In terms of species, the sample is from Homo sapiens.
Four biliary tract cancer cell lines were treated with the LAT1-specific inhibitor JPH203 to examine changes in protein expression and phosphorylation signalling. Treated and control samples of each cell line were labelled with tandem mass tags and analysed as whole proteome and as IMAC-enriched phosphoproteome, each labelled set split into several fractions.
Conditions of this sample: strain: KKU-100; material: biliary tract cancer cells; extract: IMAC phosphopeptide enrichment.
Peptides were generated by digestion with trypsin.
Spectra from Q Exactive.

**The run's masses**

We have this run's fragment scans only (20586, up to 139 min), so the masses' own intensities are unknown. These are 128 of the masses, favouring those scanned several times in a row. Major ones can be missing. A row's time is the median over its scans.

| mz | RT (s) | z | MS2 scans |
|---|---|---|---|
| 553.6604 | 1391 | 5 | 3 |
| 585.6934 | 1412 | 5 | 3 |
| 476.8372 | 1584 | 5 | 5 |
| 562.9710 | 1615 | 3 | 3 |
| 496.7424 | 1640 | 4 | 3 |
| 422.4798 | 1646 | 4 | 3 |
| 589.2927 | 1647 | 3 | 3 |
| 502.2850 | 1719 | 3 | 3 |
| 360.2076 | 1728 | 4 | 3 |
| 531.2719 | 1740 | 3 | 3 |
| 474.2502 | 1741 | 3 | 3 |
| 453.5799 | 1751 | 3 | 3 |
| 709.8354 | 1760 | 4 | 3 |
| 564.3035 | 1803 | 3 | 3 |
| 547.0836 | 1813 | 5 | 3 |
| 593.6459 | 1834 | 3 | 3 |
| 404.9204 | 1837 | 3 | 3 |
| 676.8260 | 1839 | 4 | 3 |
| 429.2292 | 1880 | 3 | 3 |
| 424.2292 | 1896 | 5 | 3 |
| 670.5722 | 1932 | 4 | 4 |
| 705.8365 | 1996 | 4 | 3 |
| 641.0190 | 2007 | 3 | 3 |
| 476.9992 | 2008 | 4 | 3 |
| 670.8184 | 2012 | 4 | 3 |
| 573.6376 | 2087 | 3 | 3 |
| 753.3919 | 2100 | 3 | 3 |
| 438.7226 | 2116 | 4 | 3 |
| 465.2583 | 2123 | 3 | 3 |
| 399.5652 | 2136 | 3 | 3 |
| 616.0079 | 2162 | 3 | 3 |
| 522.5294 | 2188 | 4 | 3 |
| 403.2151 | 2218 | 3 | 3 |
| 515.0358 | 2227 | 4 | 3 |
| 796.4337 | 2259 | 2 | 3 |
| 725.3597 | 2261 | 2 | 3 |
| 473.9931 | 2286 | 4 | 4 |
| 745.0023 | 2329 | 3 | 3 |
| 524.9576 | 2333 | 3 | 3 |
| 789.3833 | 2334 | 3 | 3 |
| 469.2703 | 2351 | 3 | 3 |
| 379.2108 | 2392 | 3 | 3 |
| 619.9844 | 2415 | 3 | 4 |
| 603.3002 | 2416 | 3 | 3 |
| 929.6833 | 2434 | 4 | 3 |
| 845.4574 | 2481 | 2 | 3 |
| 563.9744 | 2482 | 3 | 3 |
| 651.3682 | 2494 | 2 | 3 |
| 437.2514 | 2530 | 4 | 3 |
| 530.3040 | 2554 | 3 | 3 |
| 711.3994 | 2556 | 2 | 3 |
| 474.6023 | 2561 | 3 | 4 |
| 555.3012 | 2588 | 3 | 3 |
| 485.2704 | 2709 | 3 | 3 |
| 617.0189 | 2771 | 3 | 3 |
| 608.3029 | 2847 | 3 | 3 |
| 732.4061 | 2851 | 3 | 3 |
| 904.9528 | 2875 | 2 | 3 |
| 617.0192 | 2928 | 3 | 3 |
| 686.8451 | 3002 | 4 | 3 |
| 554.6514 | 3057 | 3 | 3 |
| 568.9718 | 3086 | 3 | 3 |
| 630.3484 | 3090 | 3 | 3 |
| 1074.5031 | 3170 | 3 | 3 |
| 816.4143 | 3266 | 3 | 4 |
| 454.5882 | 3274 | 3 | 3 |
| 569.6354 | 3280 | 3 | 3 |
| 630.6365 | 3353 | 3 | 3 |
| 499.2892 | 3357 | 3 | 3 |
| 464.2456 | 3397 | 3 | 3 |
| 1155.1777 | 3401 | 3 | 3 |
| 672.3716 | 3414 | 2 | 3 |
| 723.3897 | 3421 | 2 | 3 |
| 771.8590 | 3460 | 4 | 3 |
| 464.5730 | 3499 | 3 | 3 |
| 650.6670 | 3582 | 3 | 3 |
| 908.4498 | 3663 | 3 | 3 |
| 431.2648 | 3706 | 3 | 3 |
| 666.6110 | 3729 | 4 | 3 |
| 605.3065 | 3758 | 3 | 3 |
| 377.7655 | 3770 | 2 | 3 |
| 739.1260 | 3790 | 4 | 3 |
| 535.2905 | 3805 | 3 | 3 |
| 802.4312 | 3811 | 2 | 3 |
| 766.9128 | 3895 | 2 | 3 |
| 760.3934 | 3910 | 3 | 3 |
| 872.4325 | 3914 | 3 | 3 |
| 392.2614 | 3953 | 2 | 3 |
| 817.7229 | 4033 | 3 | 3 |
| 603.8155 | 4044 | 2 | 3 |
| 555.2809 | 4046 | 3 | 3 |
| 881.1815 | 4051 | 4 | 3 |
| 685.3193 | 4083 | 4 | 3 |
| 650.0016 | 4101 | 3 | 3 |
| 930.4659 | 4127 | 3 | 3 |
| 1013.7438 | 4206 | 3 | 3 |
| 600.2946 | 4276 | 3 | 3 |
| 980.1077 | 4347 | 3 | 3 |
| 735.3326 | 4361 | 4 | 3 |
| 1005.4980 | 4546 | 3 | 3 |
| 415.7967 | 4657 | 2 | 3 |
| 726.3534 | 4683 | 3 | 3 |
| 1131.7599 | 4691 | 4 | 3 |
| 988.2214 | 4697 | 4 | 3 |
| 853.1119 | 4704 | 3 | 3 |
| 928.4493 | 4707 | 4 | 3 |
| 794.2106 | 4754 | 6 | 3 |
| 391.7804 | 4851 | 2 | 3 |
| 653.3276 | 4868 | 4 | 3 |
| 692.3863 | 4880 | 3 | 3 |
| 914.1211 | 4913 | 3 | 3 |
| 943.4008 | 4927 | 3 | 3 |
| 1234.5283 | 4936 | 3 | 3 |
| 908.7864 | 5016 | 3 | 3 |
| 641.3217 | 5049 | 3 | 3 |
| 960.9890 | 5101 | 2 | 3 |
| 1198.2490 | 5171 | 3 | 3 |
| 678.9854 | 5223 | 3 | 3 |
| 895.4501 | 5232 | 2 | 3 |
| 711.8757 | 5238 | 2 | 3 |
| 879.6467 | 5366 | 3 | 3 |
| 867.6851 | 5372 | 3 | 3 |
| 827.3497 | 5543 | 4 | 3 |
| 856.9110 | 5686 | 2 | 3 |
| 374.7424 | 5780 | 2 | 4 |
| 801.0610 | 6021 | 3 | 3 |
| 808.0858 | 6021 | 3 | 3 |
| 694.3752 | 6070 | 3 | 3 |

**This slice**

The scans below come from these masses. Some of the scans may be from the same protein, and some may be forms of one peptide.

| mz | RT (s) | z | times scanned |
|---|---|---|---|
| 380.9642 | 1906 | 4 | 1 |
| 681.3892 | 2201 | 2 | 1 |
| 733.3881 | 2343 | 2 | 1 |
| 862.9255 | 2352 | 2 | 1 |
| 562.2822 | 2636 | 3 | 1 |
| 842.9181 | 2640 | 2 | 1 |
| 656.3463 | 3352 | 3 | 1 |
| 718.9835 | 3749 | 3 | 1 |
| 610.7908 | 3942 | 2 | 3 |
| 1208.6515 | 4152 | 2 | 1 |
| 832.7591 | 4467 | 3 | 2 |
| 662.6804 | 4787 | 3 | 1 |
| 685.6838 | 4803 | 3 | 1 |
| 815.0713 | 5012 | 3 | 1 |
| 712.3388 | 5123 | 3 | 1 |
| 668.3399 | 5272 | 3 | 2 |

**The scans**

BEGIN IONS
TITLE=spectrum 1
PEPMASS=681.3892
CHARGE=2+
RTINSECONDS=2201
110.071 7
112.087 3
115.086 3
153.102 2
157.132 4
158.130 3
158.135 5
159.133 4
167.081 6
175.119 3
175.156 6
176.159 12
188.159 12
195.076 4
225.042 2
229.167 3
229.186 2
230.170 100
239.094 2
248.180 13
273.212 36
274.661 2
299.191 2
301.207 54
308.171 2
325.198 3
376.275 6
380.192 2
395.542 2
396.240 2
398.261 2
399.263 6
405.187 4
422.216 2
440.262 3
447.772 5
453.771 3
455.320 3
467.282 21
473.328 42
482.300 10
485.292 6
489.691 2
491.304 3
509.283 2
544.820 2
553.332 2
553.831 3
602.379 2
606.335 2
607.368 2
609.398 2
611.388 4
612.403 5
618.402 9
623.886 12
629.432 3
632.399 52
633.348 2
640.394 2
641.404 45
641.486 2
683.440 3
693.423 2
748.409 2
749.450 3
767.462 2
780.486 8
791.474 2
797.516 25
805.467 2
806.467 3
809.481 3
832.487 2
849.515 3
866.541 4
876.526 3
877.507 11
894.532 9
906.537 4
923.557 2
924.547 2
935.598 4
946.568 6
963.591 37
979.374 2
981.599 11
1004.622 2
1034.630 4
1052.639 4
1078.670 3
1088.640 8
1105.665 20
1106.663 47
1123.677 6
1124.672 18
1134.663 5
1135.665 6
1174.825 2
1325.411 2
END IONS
Peptide call: [+229.1629]-APS[+79.9663]PARPK[+229.1629] (almost certain)
Matched peaks: 376.275 y(1)+, 473.328 y(2)+, 629.432 y(3)+, 797.516 y(5)+, 399.263 y(5)++, 301.207 b(1)+, 398.261 b(2)+, 455.320 y(2)-H2O+, 612.403 y(3)-NH3+, 683.440 y(4)-NH3+, 780.486 y(5)-NH3+, 866.541 y(6)-H3PO4+, 963.591 y(7)-H3PO4+, 482.300 y(7)-H3PO4++, 467.282 b(3)-H3PO4+, 791.474 b(6)-H3PO4+, 396.240 b(6)-H3PO4++, 273.212 a(1)+, 632.399 parent-H3PO4++, 325.198 int PAR, 112.087 immonium R-NH3, 230.170 intact tag

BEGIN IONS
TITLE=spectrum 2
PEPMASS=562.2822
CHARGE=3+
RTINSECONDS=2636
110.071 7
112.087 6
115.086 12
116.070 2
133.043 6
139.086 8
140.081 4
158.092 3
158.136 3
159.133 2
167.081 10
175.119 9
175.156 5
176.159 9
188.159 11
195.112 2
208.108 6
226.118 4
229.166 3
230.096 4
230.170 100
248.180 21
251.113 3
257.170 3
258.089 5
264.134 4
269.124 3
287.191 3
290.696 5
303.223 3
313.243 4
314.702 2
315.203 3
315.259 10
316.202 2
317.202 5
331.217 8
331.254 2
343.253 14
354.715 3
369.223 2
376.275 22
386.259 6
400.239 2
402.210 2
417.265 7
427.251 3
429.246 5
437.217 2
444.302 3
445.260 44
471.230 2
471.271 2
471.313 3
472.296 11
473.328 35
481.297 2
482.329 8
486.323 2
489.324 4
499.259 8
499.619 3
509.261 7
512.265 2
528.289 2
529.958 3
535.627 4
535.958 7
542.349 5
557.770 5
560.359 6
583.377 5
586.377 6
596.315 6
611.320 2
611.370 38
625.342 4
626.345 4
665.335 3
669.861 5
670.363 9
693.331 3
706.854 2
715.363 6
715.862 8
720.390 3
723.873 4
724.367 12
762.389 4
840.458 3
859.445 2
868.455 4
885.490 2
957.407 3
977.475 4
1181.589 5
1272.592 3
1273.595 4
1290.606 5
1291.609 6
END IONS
Peptide call: [+229.1629]-IERPC[+57.0215]C[+57.0215]S[+79.9663]PK[+229.1629] (almost certain)
Matched peaks: 376.275 y(1)+, 473.328 y(2)+, 343.253 b(1)+, 472.296 b(2)+, 314.702 b(3)++, 542.349 y(3)-H3PO4+, 611.370 b(3)-NH3+, 354.715 b(4)-NH3++, 868.455 b(5)-NH3+, 557.770 b(7)-H3PO4++, 315.259 a(1)+, 444.302 a(2)+, 112.087 immonium R-NH3, 133.043 immonium C(cam), 230.170 intact tag

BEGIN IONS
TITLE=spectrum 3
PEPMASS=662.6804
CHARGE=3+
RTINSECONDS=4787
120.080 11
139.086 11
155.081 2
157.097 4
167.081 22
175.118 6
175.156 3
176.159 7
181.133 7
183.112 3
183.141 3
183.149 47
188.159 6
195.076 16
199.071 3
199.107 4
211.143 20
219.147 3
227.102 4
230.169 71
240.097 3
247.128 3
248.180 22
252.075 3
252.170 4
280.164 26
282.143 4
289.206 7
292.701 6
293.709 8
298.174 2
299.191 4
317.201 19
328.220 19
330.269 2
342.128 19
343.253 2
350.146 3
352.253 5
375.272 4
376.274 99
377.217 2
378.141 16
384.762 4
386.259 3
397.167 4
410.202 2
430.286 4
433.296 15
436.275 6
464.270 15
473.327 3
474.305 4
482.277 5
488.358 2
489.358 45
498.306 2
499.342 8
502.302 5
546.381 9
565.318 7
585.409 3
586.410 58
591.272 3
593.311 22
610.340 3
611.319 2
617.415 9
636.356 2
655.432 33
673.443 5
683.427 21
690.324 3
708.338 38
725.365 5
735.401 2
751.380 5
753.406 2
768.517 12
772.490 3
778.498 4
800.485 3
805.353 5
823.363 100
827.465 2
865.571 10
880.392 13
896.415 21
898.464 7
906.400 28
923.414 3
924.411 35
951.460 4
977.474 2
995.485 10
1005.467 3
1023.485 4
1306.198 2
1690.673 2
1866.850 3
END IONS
Peptide call: [+229.1629]-SFEDDTVPLS[+79.9663]PLK[+229.1629] (almost certain)
Matched peaks: 376.274 y(1)+, 489.358 y(2)+, 586.410 y(3)+, 293.709 y(3)++, 753.406 y(4)+, 482.277 y(6)++, 317.201 b(1)+, 464.270 b(2)+, 593.311 b(3)+, 708.338 b(4)+, 823.363 b(5)+, 924.411 b(6)+, 1023.485 b(7)+, 655.432 y(4)-H3PO4+, 735.401 y(4)-H2O+, 328.220 y(4)-H3PO4++, 768.517 y(5)-H3PO4+, 384.762 y(5)-H3PO4++, 865.571 y(6)-H3PO4+, 690.324 b(4)-H2O+, 805.353 b(5)-H2O+, 906.400 b(6)-H2O+, 1005.467 b(7)-H2O+, 289.206 a(1)+, 436.275 a(2)+, 565.318 a(3)+, 896.415 a(6)+, 995.485 a(7)+, 183.149 int PL-CO, 211.143 int PL, 280.164 int TVP-H2O, 298.174 int TVP, 378.141 int PLS[+79.9663], 120.080 immonium F, 230.169 intact tag

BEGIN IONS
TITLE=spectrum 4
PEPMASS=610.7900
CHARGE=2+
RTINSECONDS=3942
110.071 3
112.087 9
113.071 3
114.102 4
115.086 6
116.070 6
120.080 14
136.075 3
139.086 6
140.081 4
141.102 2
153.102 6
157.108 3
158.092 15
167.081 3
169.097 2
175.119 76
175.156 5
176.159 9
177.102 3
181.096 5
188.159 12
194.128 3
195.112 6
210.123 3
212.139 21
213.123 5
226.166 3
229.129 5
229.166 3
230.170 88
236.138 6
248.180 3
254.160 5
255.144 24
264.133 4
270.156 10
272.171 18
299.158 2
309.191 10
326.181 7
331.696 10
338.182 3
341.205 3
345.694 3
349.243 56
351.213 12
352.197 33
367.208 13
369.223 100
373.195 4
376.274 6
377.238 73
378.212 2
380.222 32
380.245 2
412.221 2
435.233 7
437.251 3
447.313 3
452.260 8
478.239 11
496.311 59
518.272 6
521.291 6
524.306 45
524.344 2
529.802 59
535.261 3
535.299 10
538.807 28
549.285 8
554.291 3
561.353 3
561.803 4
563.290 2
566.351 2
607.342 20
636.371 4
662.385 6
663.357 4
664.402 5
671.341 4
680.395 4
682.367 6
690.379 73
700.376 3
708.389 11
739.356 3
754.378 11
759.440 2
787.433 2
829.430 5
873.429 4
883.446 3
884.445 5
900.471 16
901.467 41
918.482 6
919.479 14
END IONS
Peptide call: [+229.1629]-FFM[+15.9949]T[+79.9663]PPR (almost certain)
Matched peaks: 175.119 y(1)+, 272.171 y(2)+, 369.223 y(3)+, 377.238 b(1)+, 524.306 b(2)+, 671.341 b(3)+, 157.108 y(1)-H2O+, 158.092 y(1)-NH3+, 254.160 y(2)-H2O+, 255.144 y(2)-NH3+, 351.213 y(3)-H2O+, 352.197 y(3)-NH3+, 452.260 y(4)-H3PO4+, 607.342 b(3)-CH4SO+, 754.378 b(4)-H3PO4+, 349.243 a(1)+, 496.311 a(2)+, 561.803 parent-H3PO4++, 195.112 int PP, 112.087 immonium R-NH3, 120.080 immonium F, 230.170 intact tag

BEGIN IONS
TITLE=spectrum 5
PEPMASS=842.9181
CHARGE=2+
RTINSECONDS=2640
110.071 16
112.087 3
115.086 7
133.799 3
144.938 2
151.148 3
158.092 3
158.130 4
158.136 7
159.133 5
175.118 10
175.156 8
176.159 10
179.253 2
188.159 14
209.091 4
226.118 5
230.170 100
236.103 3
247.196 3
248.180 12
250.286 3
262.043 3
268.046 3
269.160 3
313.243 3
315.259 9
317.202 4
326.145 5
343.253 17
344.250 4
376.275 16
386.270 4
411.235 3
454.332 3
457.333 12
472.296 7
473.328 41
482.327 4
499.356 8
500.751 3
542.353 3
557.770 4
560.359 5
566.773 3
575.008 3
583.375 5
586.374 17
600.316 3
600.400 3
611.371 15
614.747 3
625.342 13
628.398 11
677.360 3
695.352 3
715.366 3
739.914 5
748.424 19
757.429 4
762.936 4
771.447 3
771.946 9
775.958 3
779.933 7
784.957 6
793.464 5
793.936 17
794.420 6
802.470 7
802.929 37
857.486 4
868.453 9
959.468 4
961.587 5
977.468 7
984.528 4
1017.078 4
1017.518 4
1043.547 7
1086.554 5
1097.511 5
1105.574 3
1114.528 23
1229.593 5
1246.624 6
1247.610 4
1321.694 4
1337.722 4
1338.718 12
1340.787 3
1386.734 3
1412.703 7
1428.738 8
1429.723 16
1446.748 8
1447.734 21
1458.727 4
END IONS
The same neutral mass as scan 2, at another charge and at about the same time. Recurring here: that scan's b(1)+, b(2)+, y(1)+ and y(2)+.
Peptide call: [+229.1629]-IERPC[+57.0215]C[+57.0215]S[+79.9663]PK[+229.1629] (almost certain)
Matched peaks: 376.275 y(1)+, 473.328 y(2)+, 343.253 b(1)+, 472.296 b(2)+, 628.398 b(3)+, 542.353 y(3)-H3PO4+, 959.468 y(6)-H3PO4+, 611.371 b(3)-NH3+, 868.453 b(5)-NH3+, 1114.528 b(7)-H3PO4+, 557.770 b(7)-H3PO4++, 315.259 a(1)+, 600.400 a(3)+, 793.936 parent-H3PO4++, 112.087 immonium R-NH3, 230.170 intact tag

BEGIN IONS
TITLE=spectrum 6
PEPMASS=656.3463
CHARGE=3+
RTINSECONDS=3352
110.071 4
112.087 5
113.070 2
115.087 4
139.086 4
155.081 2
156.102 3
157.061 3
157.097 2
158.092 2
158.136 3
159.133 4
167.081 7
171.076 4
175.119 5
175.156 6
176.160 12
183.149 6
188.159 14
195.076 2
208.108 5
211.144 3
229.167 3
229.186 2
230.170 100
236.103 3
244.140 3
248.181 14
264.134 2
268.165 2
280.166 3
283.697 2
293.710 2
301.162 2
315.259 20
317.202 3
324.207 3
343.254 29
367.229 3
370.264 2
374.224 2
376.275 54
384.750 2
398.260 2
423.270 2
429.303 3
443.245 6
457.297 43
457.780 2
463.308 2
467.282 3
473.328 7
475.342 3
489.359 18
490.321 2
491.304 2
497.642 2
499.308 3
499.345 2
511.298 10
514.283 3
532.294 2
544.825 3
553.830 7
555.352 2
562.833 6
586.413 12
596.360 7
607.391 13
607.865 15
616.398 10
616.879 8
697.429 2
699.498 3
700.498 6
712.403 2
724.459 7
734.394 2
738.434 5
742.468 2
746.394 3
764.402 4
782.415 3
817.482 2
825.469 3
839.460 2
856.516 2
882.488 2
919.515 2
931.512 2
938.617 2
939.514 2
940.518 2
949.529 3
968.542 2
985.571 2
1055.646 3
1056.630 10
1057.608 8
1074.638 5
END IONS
Peptide call: [+229.1629]-INPPSSGGTSSS[+79.9663]PIK[+229.1629] (about even) / [+229.1629]-INPPSSGGTSS[+79.9663]SPIK[+229.1629] (less likely) / [+229.1629]-INPPSSGGTS[+79.9663]SSPIK[+229.1629] (less likely) / [+229.1629]-INPPSSGGT[+79.9663]SSSPIK[+229.1629] (less likely)
Positional isomers that this scan does not fully resolve.
Matched peaks, assuming the first: 376.275 y(1)+, 489.359 y(2)+, 586.413 y(3)+, 293.710 y(3)++, 343.254 b(1)+, 457.297 b(2)+, 738.434 b(5)+, 825.469 b(6)+, 882.488 b(7)+, 939.514 b(8)+, 742.468 y(5)-H3PO4+, 315.259 a(1)+, 429.303 a(2)+, 230.170 intact tag, 940.518 b(8)+ isotope

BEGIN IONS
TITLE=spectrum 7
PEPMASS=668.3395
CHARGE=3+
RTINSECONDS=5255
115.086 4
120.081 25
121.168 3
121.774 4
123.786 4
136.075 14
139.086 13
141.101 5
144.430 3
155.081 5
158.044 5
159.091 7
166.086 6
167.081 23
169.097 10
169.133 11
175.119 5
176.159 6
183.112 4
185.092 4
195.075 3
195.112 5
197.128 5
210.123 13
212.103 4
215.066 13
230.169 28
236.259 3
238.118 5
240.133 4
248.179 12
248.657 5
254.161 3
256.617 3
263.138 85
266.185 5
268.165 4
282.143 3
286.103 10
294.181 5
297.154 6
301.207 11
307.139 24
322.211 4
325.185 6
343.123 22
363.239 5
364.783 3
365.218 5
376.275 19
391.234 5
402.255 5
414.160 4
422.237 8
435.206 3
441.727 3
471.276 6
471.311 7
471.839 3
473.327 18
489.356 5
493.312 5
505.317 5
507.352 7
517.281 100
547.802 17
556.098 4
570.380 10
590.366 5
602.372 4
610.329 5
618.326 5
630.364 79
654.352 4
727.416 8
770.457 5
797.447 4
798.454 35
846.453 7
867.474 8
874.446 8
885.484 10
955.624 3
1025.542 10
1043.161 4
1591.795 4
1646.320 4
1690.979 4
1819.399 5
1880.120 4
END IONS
Peptide call: unidentified

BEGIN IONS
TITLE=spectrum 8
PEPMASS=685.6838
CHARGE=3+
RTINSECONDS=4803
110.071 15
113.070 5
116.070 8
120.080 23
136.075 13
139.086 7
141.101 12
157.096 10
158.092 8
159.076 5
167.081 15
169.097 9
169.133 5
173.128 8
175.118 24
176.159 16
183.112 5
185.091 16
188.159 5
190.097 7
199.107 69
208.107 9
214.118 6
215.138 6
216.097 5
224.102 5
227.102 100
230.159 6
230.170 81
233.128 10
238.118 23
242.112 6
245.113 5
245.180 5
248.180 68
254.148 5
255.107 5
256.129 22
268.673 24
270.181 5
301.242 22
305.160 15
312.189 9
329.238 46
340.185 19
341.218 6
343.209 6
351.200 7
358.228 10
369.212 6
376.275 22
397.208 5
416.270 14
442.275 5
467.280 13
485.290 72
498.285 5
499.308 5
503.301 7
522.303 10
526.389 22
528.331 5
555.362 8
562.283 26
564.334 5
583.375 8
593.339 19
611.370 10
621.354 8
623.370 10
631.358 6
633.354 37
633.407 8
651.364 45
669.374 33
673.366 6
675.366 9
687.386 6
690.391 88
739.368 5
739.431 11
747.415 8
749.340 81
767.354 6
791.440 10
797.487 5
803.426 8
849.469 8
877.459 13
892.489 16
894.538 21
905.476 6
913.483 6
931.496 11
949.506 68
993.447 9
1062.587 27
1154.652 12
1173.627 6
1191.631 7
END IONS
Peptide call: [+229.1629]-VSS[+79.9663]PSPELGTTPASIFR (more likely than not) / [+229.1629]-VSSPS[+79.9663]PELGTTPASIFR (less likely)
Positional isomers that this scan does not fully resolve.
Matched peaks, assuming the first: 175.118 y(1)+, 522.303 y(4)+, 593.339 y(5)+, 690.391 y(6)+, 791.440 y(7)+, 892.489 y(8)+, 949.506 y(9)+, 1062.587 y(10)+, 1191.631 y(11)+, 329.238 b(1)+, 416.270 b(2)+, 767.354 b(5)+, 993.447 b(7)+, 158.092 y(1)-NH3+, 305.160 y(2)-NH3+, 673.366 y(6)-NH3+, 931.496 y(9)-H2O+, 1173.627 y(11)-H2O+, 485.290 b(3)-H3PO4+, 669.374 b(5)-H3PO4+, 749.340 b(5)-H2O+, 301.242 a(1)+, 238.118 int PAS-H2O, 256.129 int PAS, 340.185 int PEL, 369.212 int PASI, 397.208 int PELG, 120.080 immonium F, 230.170 intact tag

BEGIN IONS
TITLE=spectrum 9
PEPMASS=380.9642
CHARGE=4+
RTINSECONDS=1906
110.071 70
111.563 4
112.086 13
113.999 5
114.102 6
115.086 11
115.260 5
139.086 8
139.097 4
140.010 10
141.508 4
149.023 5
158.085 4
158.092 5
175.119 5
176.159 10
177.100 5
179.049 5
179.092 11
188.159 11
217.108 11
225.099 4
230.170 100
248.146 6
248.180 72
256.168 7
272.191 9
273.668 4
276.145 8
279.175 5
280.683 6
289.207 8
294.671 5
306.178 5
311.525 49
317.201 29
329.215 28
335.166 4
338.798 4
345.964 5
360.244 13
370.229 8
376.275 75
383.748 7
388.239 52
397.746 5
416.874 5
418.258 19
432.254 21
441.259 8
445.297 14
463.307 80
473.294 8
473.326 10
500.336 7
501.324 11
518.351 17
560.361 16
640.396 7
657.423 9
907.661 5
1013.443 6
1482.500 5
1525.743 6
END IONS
Peptide call: [+229.1629]-SAIRHS[+79.9663]PSK[+229.1629] (almost certain)
Matched peaks: 376.275 y(1)+, 463.307 y(2)+, 560.361 y(3)+, 280.683 y(3)++, 317.201 b(1)+, 388.239 b(2)+, 501.324 b(3)+, 657.423 b(4)+, 329.215 b(4)++, 397.746 b(5)++, 445.297 y(2)-H2O+, 370.229 b(2)-H2O+, 640.396 b(4)-NH3+, 432.254 b(6)-H3PO4++, 289.207 a(1)+, 360.244 a(2)+, 473.326 a(3)+, 110.071 immonium H, 112.086 immonium R-NH3, 230.170 intact tag

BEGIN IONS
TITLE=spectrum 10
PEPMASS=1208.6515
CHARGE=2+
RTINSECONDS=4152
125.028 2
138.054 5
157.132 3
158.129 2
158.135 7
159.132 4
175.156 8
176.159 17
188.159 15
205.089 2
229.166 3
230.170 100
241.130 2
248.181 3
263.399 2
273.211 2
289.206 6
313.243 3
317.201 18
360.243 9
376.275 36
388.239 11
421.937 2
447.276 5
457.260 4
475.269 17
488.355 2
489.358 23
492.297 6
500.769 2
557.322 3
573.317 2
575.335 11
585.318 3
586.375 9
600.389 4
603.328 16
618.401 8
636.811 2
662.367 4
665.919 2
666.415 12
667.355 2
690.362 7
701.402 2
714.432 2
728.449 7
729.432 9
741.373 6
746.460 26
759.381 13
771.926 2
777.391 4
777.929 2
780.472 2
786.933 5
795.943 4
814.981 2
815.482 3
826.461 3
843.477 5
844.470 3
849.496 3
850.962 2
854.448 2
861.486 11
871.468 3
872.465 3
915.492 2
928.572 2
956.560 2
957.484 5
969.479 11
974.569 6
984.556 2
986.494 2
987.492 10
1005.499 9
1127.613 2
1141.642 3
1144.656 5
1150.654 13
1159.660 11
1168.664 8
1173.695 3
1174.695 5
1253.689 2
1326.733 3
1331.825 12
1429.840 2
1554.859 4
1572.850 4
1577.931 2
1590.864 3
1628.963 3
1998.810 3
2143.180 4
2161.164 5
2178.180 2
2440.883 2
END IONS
Peptide call: [+229.1629]-SASQSS[+79.9663]LDK[+229.1629]LDQELK[+229.1629] (almost certain)
Matched peaks: 376.275 y(1)+, 489.358 y(2)+, 618.401 y(3)+, 746.460 y(4)+, 861.486 y(5)+, 974.569 y(6)+, 1331.825 y(7)+, 666.415 y(7)++, 780.472 y(9)++, 317.201 b(1)+, 388.239 b(2)+, 475.269 b(3)+, 603.328 b(4)+, 690.362 b(5)+, 600.389 y(3)-H2O+, 728.449 y(4)-H2O+, 729.432 y(4)-NH3+, 843.477 y(5)-H2O+, 956.560 y(6)-H2O+, 1628.963 y(10)-H3PO4+, 814.981 y(10)-H3PO4++, 457.260 b(3)-H2O+, 585.318 b(4)-H2O+, 759.381 b(6)-H3PO4+, 872.465 b(7)-H3PO4+, 987.492 b(8)-H3PO4+, 1572.850 b(11)-H3PO4+, 786.933 b(11)-H3PO4++, 850.962 b(12)-H3PO4++, 915.492 b(13)-H3PO4++, 289.206 a(1)+, 360.243 a(2)+, 447.276 a(3)+, 575.335 a(4)+, 662.367 a(5)+, 1159.660 parent-H3PO4++, 586.375 int LDK[+229.1629], 701.402 int DK[+229.1629]LD, 714.432 int K[+229.1629]LDQ, 230.170 intact tag, 815.482 y(10)-H3PO4++ isotope

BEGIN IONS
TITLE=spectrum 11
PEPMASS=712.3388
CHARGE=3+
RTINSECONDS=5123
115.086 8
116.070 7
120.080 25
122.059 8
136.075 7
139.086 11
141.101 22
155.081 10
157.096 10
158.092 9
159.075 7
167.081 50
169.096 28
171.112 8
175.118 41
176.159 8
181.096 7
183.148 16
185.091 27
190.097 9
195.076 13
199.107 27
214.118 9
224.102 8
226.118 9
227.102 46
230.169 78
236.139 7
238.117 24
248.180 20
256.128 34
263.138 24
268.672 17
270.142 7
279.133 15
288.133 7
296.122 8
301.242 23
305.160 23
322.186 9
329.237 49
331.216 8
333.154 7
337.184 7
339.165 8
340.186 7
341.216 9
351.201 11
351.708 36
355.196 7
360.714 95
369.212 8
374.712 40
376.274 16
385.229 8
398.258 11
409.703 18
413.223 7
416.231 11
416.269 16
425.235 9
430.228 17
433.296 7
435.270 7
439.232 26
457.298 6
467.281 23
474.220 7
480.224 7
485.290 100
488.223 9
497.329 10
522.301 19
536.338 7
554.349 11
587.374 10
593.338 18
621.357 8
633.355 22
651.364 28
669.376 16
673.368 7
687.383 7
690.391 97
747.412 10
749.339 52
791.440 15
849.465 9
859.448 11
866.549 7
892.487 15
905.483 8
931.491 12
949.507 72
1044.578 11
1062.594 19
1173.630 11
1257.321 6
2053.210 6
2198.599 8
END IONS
Peptide call: [+229.1629]-VSS[+79.9663]PS[+79.9663]PELGTTPASIFR (almost certain)
Matched peaks: 175.118 y(1)+, 322.186 y(2)+, 435.270 y(3)+, 522.301 y(4)+, 593.338 y(5)+, 690.391 y(6)+, 791.440 y(7)+, 892.487 y(8)+, 949.507 y(9)+, 1062.594 y(10)+, 329.237 b(1)+, 416.269 b(2)+, 158.092 y(1)-NH3+, 305.160 y(2)-NH3+, 673.368 y(6)-NH3+, 337.184 y(6)-NH3++, 931.491 y(9)-H2O+, 1044.578 y(10)-H2O+, 1173.630 y(11)-H2O+, 398.258 b(2)-H2O+, 485.290 b(3)-H3PO4+, 749.339 b(5)-H3PO4+, 301.242 a(1)+, 238.117 int PAS-H2O, 256.128 int PAS, 270.142 int TPA, 340.186 int PEL, 369.212 int PASI, 120.080 immonium F, 230.169 intact tag

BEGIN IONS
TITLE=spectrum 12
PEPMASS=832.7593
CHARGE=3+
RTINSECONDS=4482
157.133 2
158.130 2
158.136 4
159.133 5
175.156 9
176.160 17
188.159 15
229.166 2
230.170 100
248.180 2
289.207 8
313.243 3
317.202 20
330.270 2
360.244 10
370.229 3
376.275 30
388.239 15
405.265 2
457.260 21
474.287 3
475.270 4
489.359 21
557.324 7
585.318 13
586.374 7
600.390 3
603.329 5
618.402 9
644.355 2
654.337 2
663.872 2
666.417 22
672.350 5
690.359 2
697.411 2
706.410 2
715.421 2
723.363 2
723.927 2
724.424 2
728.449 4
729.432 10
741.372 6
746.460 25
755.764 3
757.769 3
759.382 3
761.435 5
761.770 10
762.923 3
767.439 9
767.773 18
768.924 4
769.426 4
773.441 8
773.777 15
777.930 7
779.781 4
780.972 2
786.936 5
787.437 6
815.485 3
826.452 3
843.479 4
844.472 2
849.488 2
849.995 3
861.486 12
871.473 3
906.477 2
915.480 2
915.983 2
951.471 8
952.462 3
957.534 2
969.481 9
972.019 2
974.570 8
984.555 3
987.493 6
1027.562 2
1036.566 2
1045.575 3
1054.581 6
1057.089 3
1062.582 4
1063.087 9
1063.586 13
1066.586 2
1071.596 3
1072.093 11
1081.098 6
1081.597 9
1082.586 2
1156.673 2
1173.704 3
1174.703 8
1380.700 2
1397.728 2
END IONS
Against scan 10, this peptide measures about 79.97 Da heavier. Recurring here: that scan's b(4)+, y(1)+, y(2)+, y(3)+, y(4)+, y(5)+, y(6)+ and y(7)++.
Peptide call: [+229.1629]-SASQS[+79.9663]S[+79.9663]LDK[+229.1629]LDQELK[+229.1629] (almost certain)
Matched peaks: 376.275 y(1)+, 489.359 y(2)+, 618.402 y(3)+, 746.460 y(4)+, 861.486 y(5)+, 974.570 y(6)+, 666.417 y(7)++, 723.927 y(8)++, 317.202 b(1)+, 388.239 b(2)+, 475.270 b(3)+, 603.329 b(4)+, 600.390 y(3)-H2O+, 728.449 y(4)-H2O+, 729.432 y(4)-NH3+, 843.479 y(5)-H2O+, 715.421 y(8)-NH3++, 370.229 b(2)-H2O+, 457.260 b(3)-H2O+, 585.318 b(4)-H2O+, 672.350 b(5)-H3PO4+, 289.207 a(1)+, 360.244 a(2)+, 586.374 int LDK[+229.1629], 230.170 intact tag, 724.424 y(8)++ isotope

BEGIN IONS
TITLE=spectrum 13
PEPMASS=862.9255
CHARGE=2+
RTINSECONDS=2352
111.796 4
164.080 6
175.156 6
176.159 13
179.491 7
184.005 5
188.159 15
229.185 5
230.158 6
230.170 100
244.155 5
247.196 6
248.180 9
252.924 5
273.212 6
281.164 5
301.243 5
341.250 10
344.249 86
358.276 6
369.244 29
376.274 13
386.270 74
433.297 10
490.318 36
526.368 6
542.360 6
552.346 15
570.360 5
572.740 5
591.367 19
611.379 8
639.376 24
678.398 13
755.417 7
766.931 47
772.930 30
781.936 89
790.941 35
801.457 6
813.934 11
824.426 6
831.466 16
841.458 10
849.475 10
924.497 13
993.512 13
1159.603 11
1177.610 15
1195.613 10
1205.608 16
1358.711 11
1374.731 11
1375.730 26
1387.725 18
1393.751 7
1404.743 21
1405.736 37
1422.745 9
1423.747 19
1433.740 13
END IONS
Peptide call: [+229.1629]-RPSS[+79.9663]M[+15.9949]YSTGGK[+229.1629] (more likely than not) / [+229.1629]-RPS[+79.9663]SM[+15.9949]YSTGGK[+229.1629] (less likely)
Positional isomers that this scan does not fully resolve.
Matched peaks, assuming the first: 376.274 y(1)+, 433.297 y(2)+, 490.318 y(3)+, 591.367 y(4)+, 678.398 y(5)+, 841.458 y(6)+, 386.270 b(1)+, 570.360 b(3)+, 824.426 y(6)-NH3+, 924.497 y(7)-CH4SO+, 552.346 b(3)-H2O+, 639.376 b(4)-H3PO4+, 358.276 a(1)+, 542.360 a(3)+, 813.934 parent-H3PO4++, 230.170 intact tag

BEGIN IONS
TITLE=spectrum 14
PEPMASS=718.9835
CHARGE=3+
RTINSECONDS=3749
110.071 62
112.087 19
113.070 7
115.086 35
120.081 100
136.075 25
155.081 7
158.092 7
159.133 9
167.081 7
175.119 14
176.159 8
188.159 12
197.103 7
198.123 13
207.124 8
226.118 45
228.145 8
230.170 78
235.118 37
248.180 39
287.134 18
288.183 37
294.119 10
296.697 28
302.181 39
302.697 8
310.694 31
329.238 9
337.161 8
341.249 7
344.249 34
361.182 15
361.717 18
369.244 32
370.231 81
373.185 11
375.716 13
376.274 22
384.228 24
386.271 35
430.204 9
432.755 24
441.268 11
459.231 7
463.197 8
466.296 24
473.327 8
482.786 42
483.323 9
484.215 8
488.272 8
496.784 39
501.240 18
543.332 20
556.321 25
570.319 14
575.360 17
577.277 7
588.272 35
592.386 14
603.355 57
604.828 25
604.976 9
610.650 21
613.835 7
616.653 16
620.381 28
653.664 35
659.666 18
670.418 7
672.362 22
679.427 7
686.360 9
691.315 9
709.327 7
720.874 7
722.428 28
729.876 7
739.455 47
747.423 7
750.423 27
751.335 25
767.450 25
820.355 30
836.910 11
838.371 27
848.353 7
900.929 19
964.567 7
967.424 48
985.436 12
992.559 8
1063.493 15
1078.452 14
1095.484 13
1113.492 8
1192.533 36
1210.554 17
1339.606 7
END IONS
Peptide call: [+229.1629]-RPHFPQFS[+79.9663]YSAS[+79.9663]GRE (almost certain)
Matched peaks: 361.182 y(3)+, 386.271 b(1)+, 483.323 b(2)+, 620.381 b(3)+, 310.694 b(3)++, 767.450 b(4)+, 384.228 b(4)++, 432.755 b(5)++, 992.559 b(6)+, 496.784 b(6)++, 570.319 b(7)++, 287.134 y(2)-NH3+, 430.204 y(4)-H3PO4+, 501.240 y(5)-H3PO4+, 588.272 y(6)-H3PO4+, 751.335 y(7)-H3PO4+, 466.296 b(2)-NH3+, 603.355 b(3)-NH3+, 302.181 b(3)-NH3++, 750.423 b(4)-NH3+, 375.716 b(4)-NH3++, 488.272 b(6)-NH3++, 604.828 b(8)-H3PO4++, 686.360 b(9)-H3PO4++, 729.876 b(10)-H3PO4++, 592.386 a(3)+, 739.455 a(4)+, 964.567 a(6)+, 373.185 int FPQ, 110.071 immonium H, 112.087 immonium R-NH3, 120.081 immonium F, 136.075 immonium Y, 230.170 intact tag

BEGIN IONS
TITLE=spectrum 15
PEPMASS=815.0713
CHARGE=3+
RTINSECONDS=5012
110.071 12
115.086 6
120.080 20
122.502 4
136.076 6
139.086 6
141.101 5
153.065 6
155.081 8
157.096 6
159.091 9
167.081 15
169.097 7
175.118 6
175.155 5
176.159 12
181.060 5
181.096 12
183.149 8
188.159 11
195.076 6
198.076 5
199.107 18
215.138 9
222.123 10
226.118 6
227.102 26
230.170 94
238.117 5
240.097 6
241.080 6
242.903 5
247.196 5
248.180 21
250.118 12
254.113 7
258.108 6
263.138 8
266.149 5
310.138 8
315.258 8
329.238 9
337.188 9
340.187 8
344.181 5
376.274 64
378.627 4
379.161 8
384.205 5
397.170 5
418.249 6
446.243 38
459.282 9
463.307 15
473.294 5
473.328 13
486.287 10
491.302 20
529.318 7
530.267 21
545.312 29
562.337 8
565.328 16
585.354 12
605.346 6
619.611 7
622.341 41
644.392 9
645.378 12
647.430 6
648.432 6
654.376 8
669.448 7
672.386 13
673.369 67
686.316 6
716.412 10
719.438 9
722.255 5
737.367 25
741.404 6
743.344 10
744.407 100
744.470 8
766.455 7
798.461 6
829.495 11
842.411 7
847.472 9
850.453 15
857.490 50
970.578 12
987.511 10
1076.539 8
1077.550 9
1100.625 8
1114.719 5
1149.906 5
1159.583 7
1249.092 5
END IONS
Peptide call: [+229.1629]-SEVQAIIEST[+79.9663]PELDMDK[+229.1629] (highly likely) / [+229.1629]-SEVQAIIES[+79.9663]TPELDMDK[+229.1629] (less likely)
Positional isomers that this scan does not fully resolve.
Matched peaks, assuming the first: 376.274 y(1)+, 491.302 y(2)+, 622.341 y(3)+, 737.367 y(4)+, 850.453 y(5)+, 1076.539 y(7)+, 446.243 b(2)+, 545.312 b(3)+, 673.369 b(4)+, 744.407 b(5)+, 857.490 b(6)+, 970.578 b(7)+, 473.294 y(2)-H2O+, 530.267 y(7)-NH3++, 1159.583 y(8)-H3PO4+, 418.249 a(2)+, 645.378 a(4)+, 716.412 a(5)+, 829.495 a(6)+, 340.187 int PEL, 230.170 intact tag, 1077.550 y(7)+ isotope

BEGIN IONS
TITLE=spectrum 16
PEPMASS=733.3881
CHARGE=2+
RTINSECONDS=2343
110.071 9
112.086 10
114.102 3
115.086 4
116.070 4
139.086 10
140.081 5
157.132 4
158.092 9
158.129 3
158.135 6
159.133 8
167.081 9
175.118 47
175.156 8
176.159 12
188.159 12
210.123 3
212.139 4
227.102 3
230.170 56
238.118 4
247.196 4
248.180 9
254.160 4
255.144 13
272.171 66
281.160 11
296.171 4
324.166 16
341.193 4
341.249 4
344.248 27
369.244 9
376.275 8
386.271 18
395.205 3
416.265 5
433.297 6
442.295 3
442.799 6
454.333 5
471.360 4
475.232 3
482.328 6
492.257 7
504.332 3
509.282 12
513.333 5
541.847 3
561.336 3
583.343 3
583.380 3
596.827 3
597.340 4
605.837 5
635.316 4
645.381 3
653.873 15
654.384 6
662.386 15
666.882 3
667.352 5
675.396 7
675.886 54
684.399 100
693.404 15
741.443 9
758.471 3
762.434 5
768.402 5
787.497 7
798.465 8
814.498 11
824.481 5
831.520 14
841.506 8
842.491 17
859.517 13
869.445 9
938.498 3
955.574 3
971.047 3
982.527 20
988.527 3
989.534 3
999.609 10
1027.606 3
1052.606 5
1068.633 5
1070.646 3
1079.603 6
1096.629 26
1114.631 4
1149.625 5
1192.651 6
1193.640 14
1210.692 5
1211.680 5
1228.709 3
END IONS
Peptide call: [+229.1629]-RLTTGTPAS[+79.9663]PR (almost certain)
Matched peaks: 175.118 y(1)+, 272.171 y(2)+, 386.271 b(1)+, 758.471 b(5)+, 859.517 b(6)+, 1027.606 b(8)+, 158.092 y(1)-NH3+, 254.160 y(2)-H2O+, 255.144 y(2)-NH3+, 341.193 y(3)-H3PO4+, 509.282 y(5)-H3PO4+, 667.352 y(7)-H3PO4+, 768.402 y(8)-H3PO4+, 869.445 y(9)-H3PO4+, 982.527 y(10)-H3PO4+, 482.328 b(2)-NH3+, 583.380 b(3)-NH3+, 741.443 b(5)-NH3+, 841.506 b(6)-H2O+, 842.491 b(6)-NH3+, 1096.629 b(9)-H3PO4+, 597.340 b(10)-H3PO4++, 471.360 a(2)+, 831.520 a(6)+, 999.609 a(8)+, 684.399 parent-H3PO4++, 112.086 immonium R-NH3, 230.170 intact tag

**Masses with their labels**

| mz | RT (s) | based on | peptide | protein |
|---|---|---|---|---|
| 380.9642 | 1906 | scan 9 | [+229.1629]-SAIRHS[+79.9663]PSK[+229.1629] | MTCL2 |
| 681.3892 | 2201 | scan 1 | [+229.1629]-APS[+79.9663]PARPK[+229.1629] | MTCL2 |
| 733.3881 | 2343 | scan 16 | [+229.1629]-RLTTGTPAS[+79.9663]PR | GAS2L1 |
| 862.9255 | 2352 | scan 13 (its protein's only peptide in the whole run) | [+229.1629]-RPSS[+79.9663]M[+15.9949]YSTGGK[+229.1629] (site uncertain) | TRIM3 (rests on one peptide) |
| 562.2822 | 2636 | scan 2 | [+229.1629]-IERPC[+57.0215]C[+57.0215]S[+79.9663]PK[+229.1629] | MTCL2 |
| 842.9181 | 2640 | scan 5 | [+229.1629]-IERPC[+57.0215]C[+57.0215]S[+79.9663]PK[+229.1629] | MTCL2 |
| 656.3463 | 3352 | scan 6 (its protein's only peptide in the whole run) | [+229.1629]-INPPSSGGTSSS[+79.9663]PIK[+229.1629] (site uncertain) | POU2F1 (rests on one peptide) |
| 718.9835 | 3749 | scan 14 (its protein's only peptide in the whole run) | [+229.1629]-RPHFPQFS[+79.9663]YSAS[+79.9663]GRE | AKT3 (rests on one peptide) |
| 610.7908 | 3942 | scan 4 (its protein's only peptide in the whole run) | [+229.1629]-FFM[+15.9949]T[+79.9663]PPR | LIN9 (rests on one peptide) |
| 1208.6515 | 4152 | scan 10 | [+229.1629]-SASQSS[+79.9663]LDK[+229.1629]LDQELK[+229.1629] | SPAG9 |
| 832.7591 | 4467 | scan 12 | [+229.1629]-SASQS[+79.9663]S[+79.9663]LDK[+229.1629]LDQELK[+229.1629] | SPAG9 |
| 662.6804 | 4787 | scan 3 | [+229.1629]-SFEDDTVPLS[+79.9663]PLK[+229.1629] | ADD3 |
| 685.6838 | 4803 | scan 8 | [+229.1629]-VSS[+79.9663]PSPELGTTPASIFR (site uncertain) | GAS2L1 |
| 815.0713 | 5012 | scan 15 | [+229.1629]-SEVQAIIEST[+79.9663]PELDMDK[+229.1629] (site uncertain) | SPAG9 |
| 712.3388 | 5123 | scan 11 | [+229.1629]-VSS[+79.9663]PS[+79.9663]PELGTTPASIFR | GAS2L1 |
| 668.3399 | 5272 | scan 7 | not assigned | - |

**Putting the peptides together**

- Scans 1, 2, 5 and 9: 3 peptides of Microtubule cross-linking factor 2 (MTCL2, O94964). These scans cover residues 33-40, 1430-1438 and 1632-1640 of its 1661 residues.
- Scans 8, 11 and 16: 2 peptides of GAS2-like protein 1 (GAS2L1, Q99501). These scans cover residues 386-396 and 488-504 of its 681 residues.
- Scans 10, 12 and 15: 2 peptides of C-Jun-amino-terminal kinase-interacting protein 4 (SPAG9, O60271). These scans cover residues 339-355 and 728-742 of its 1321 residues.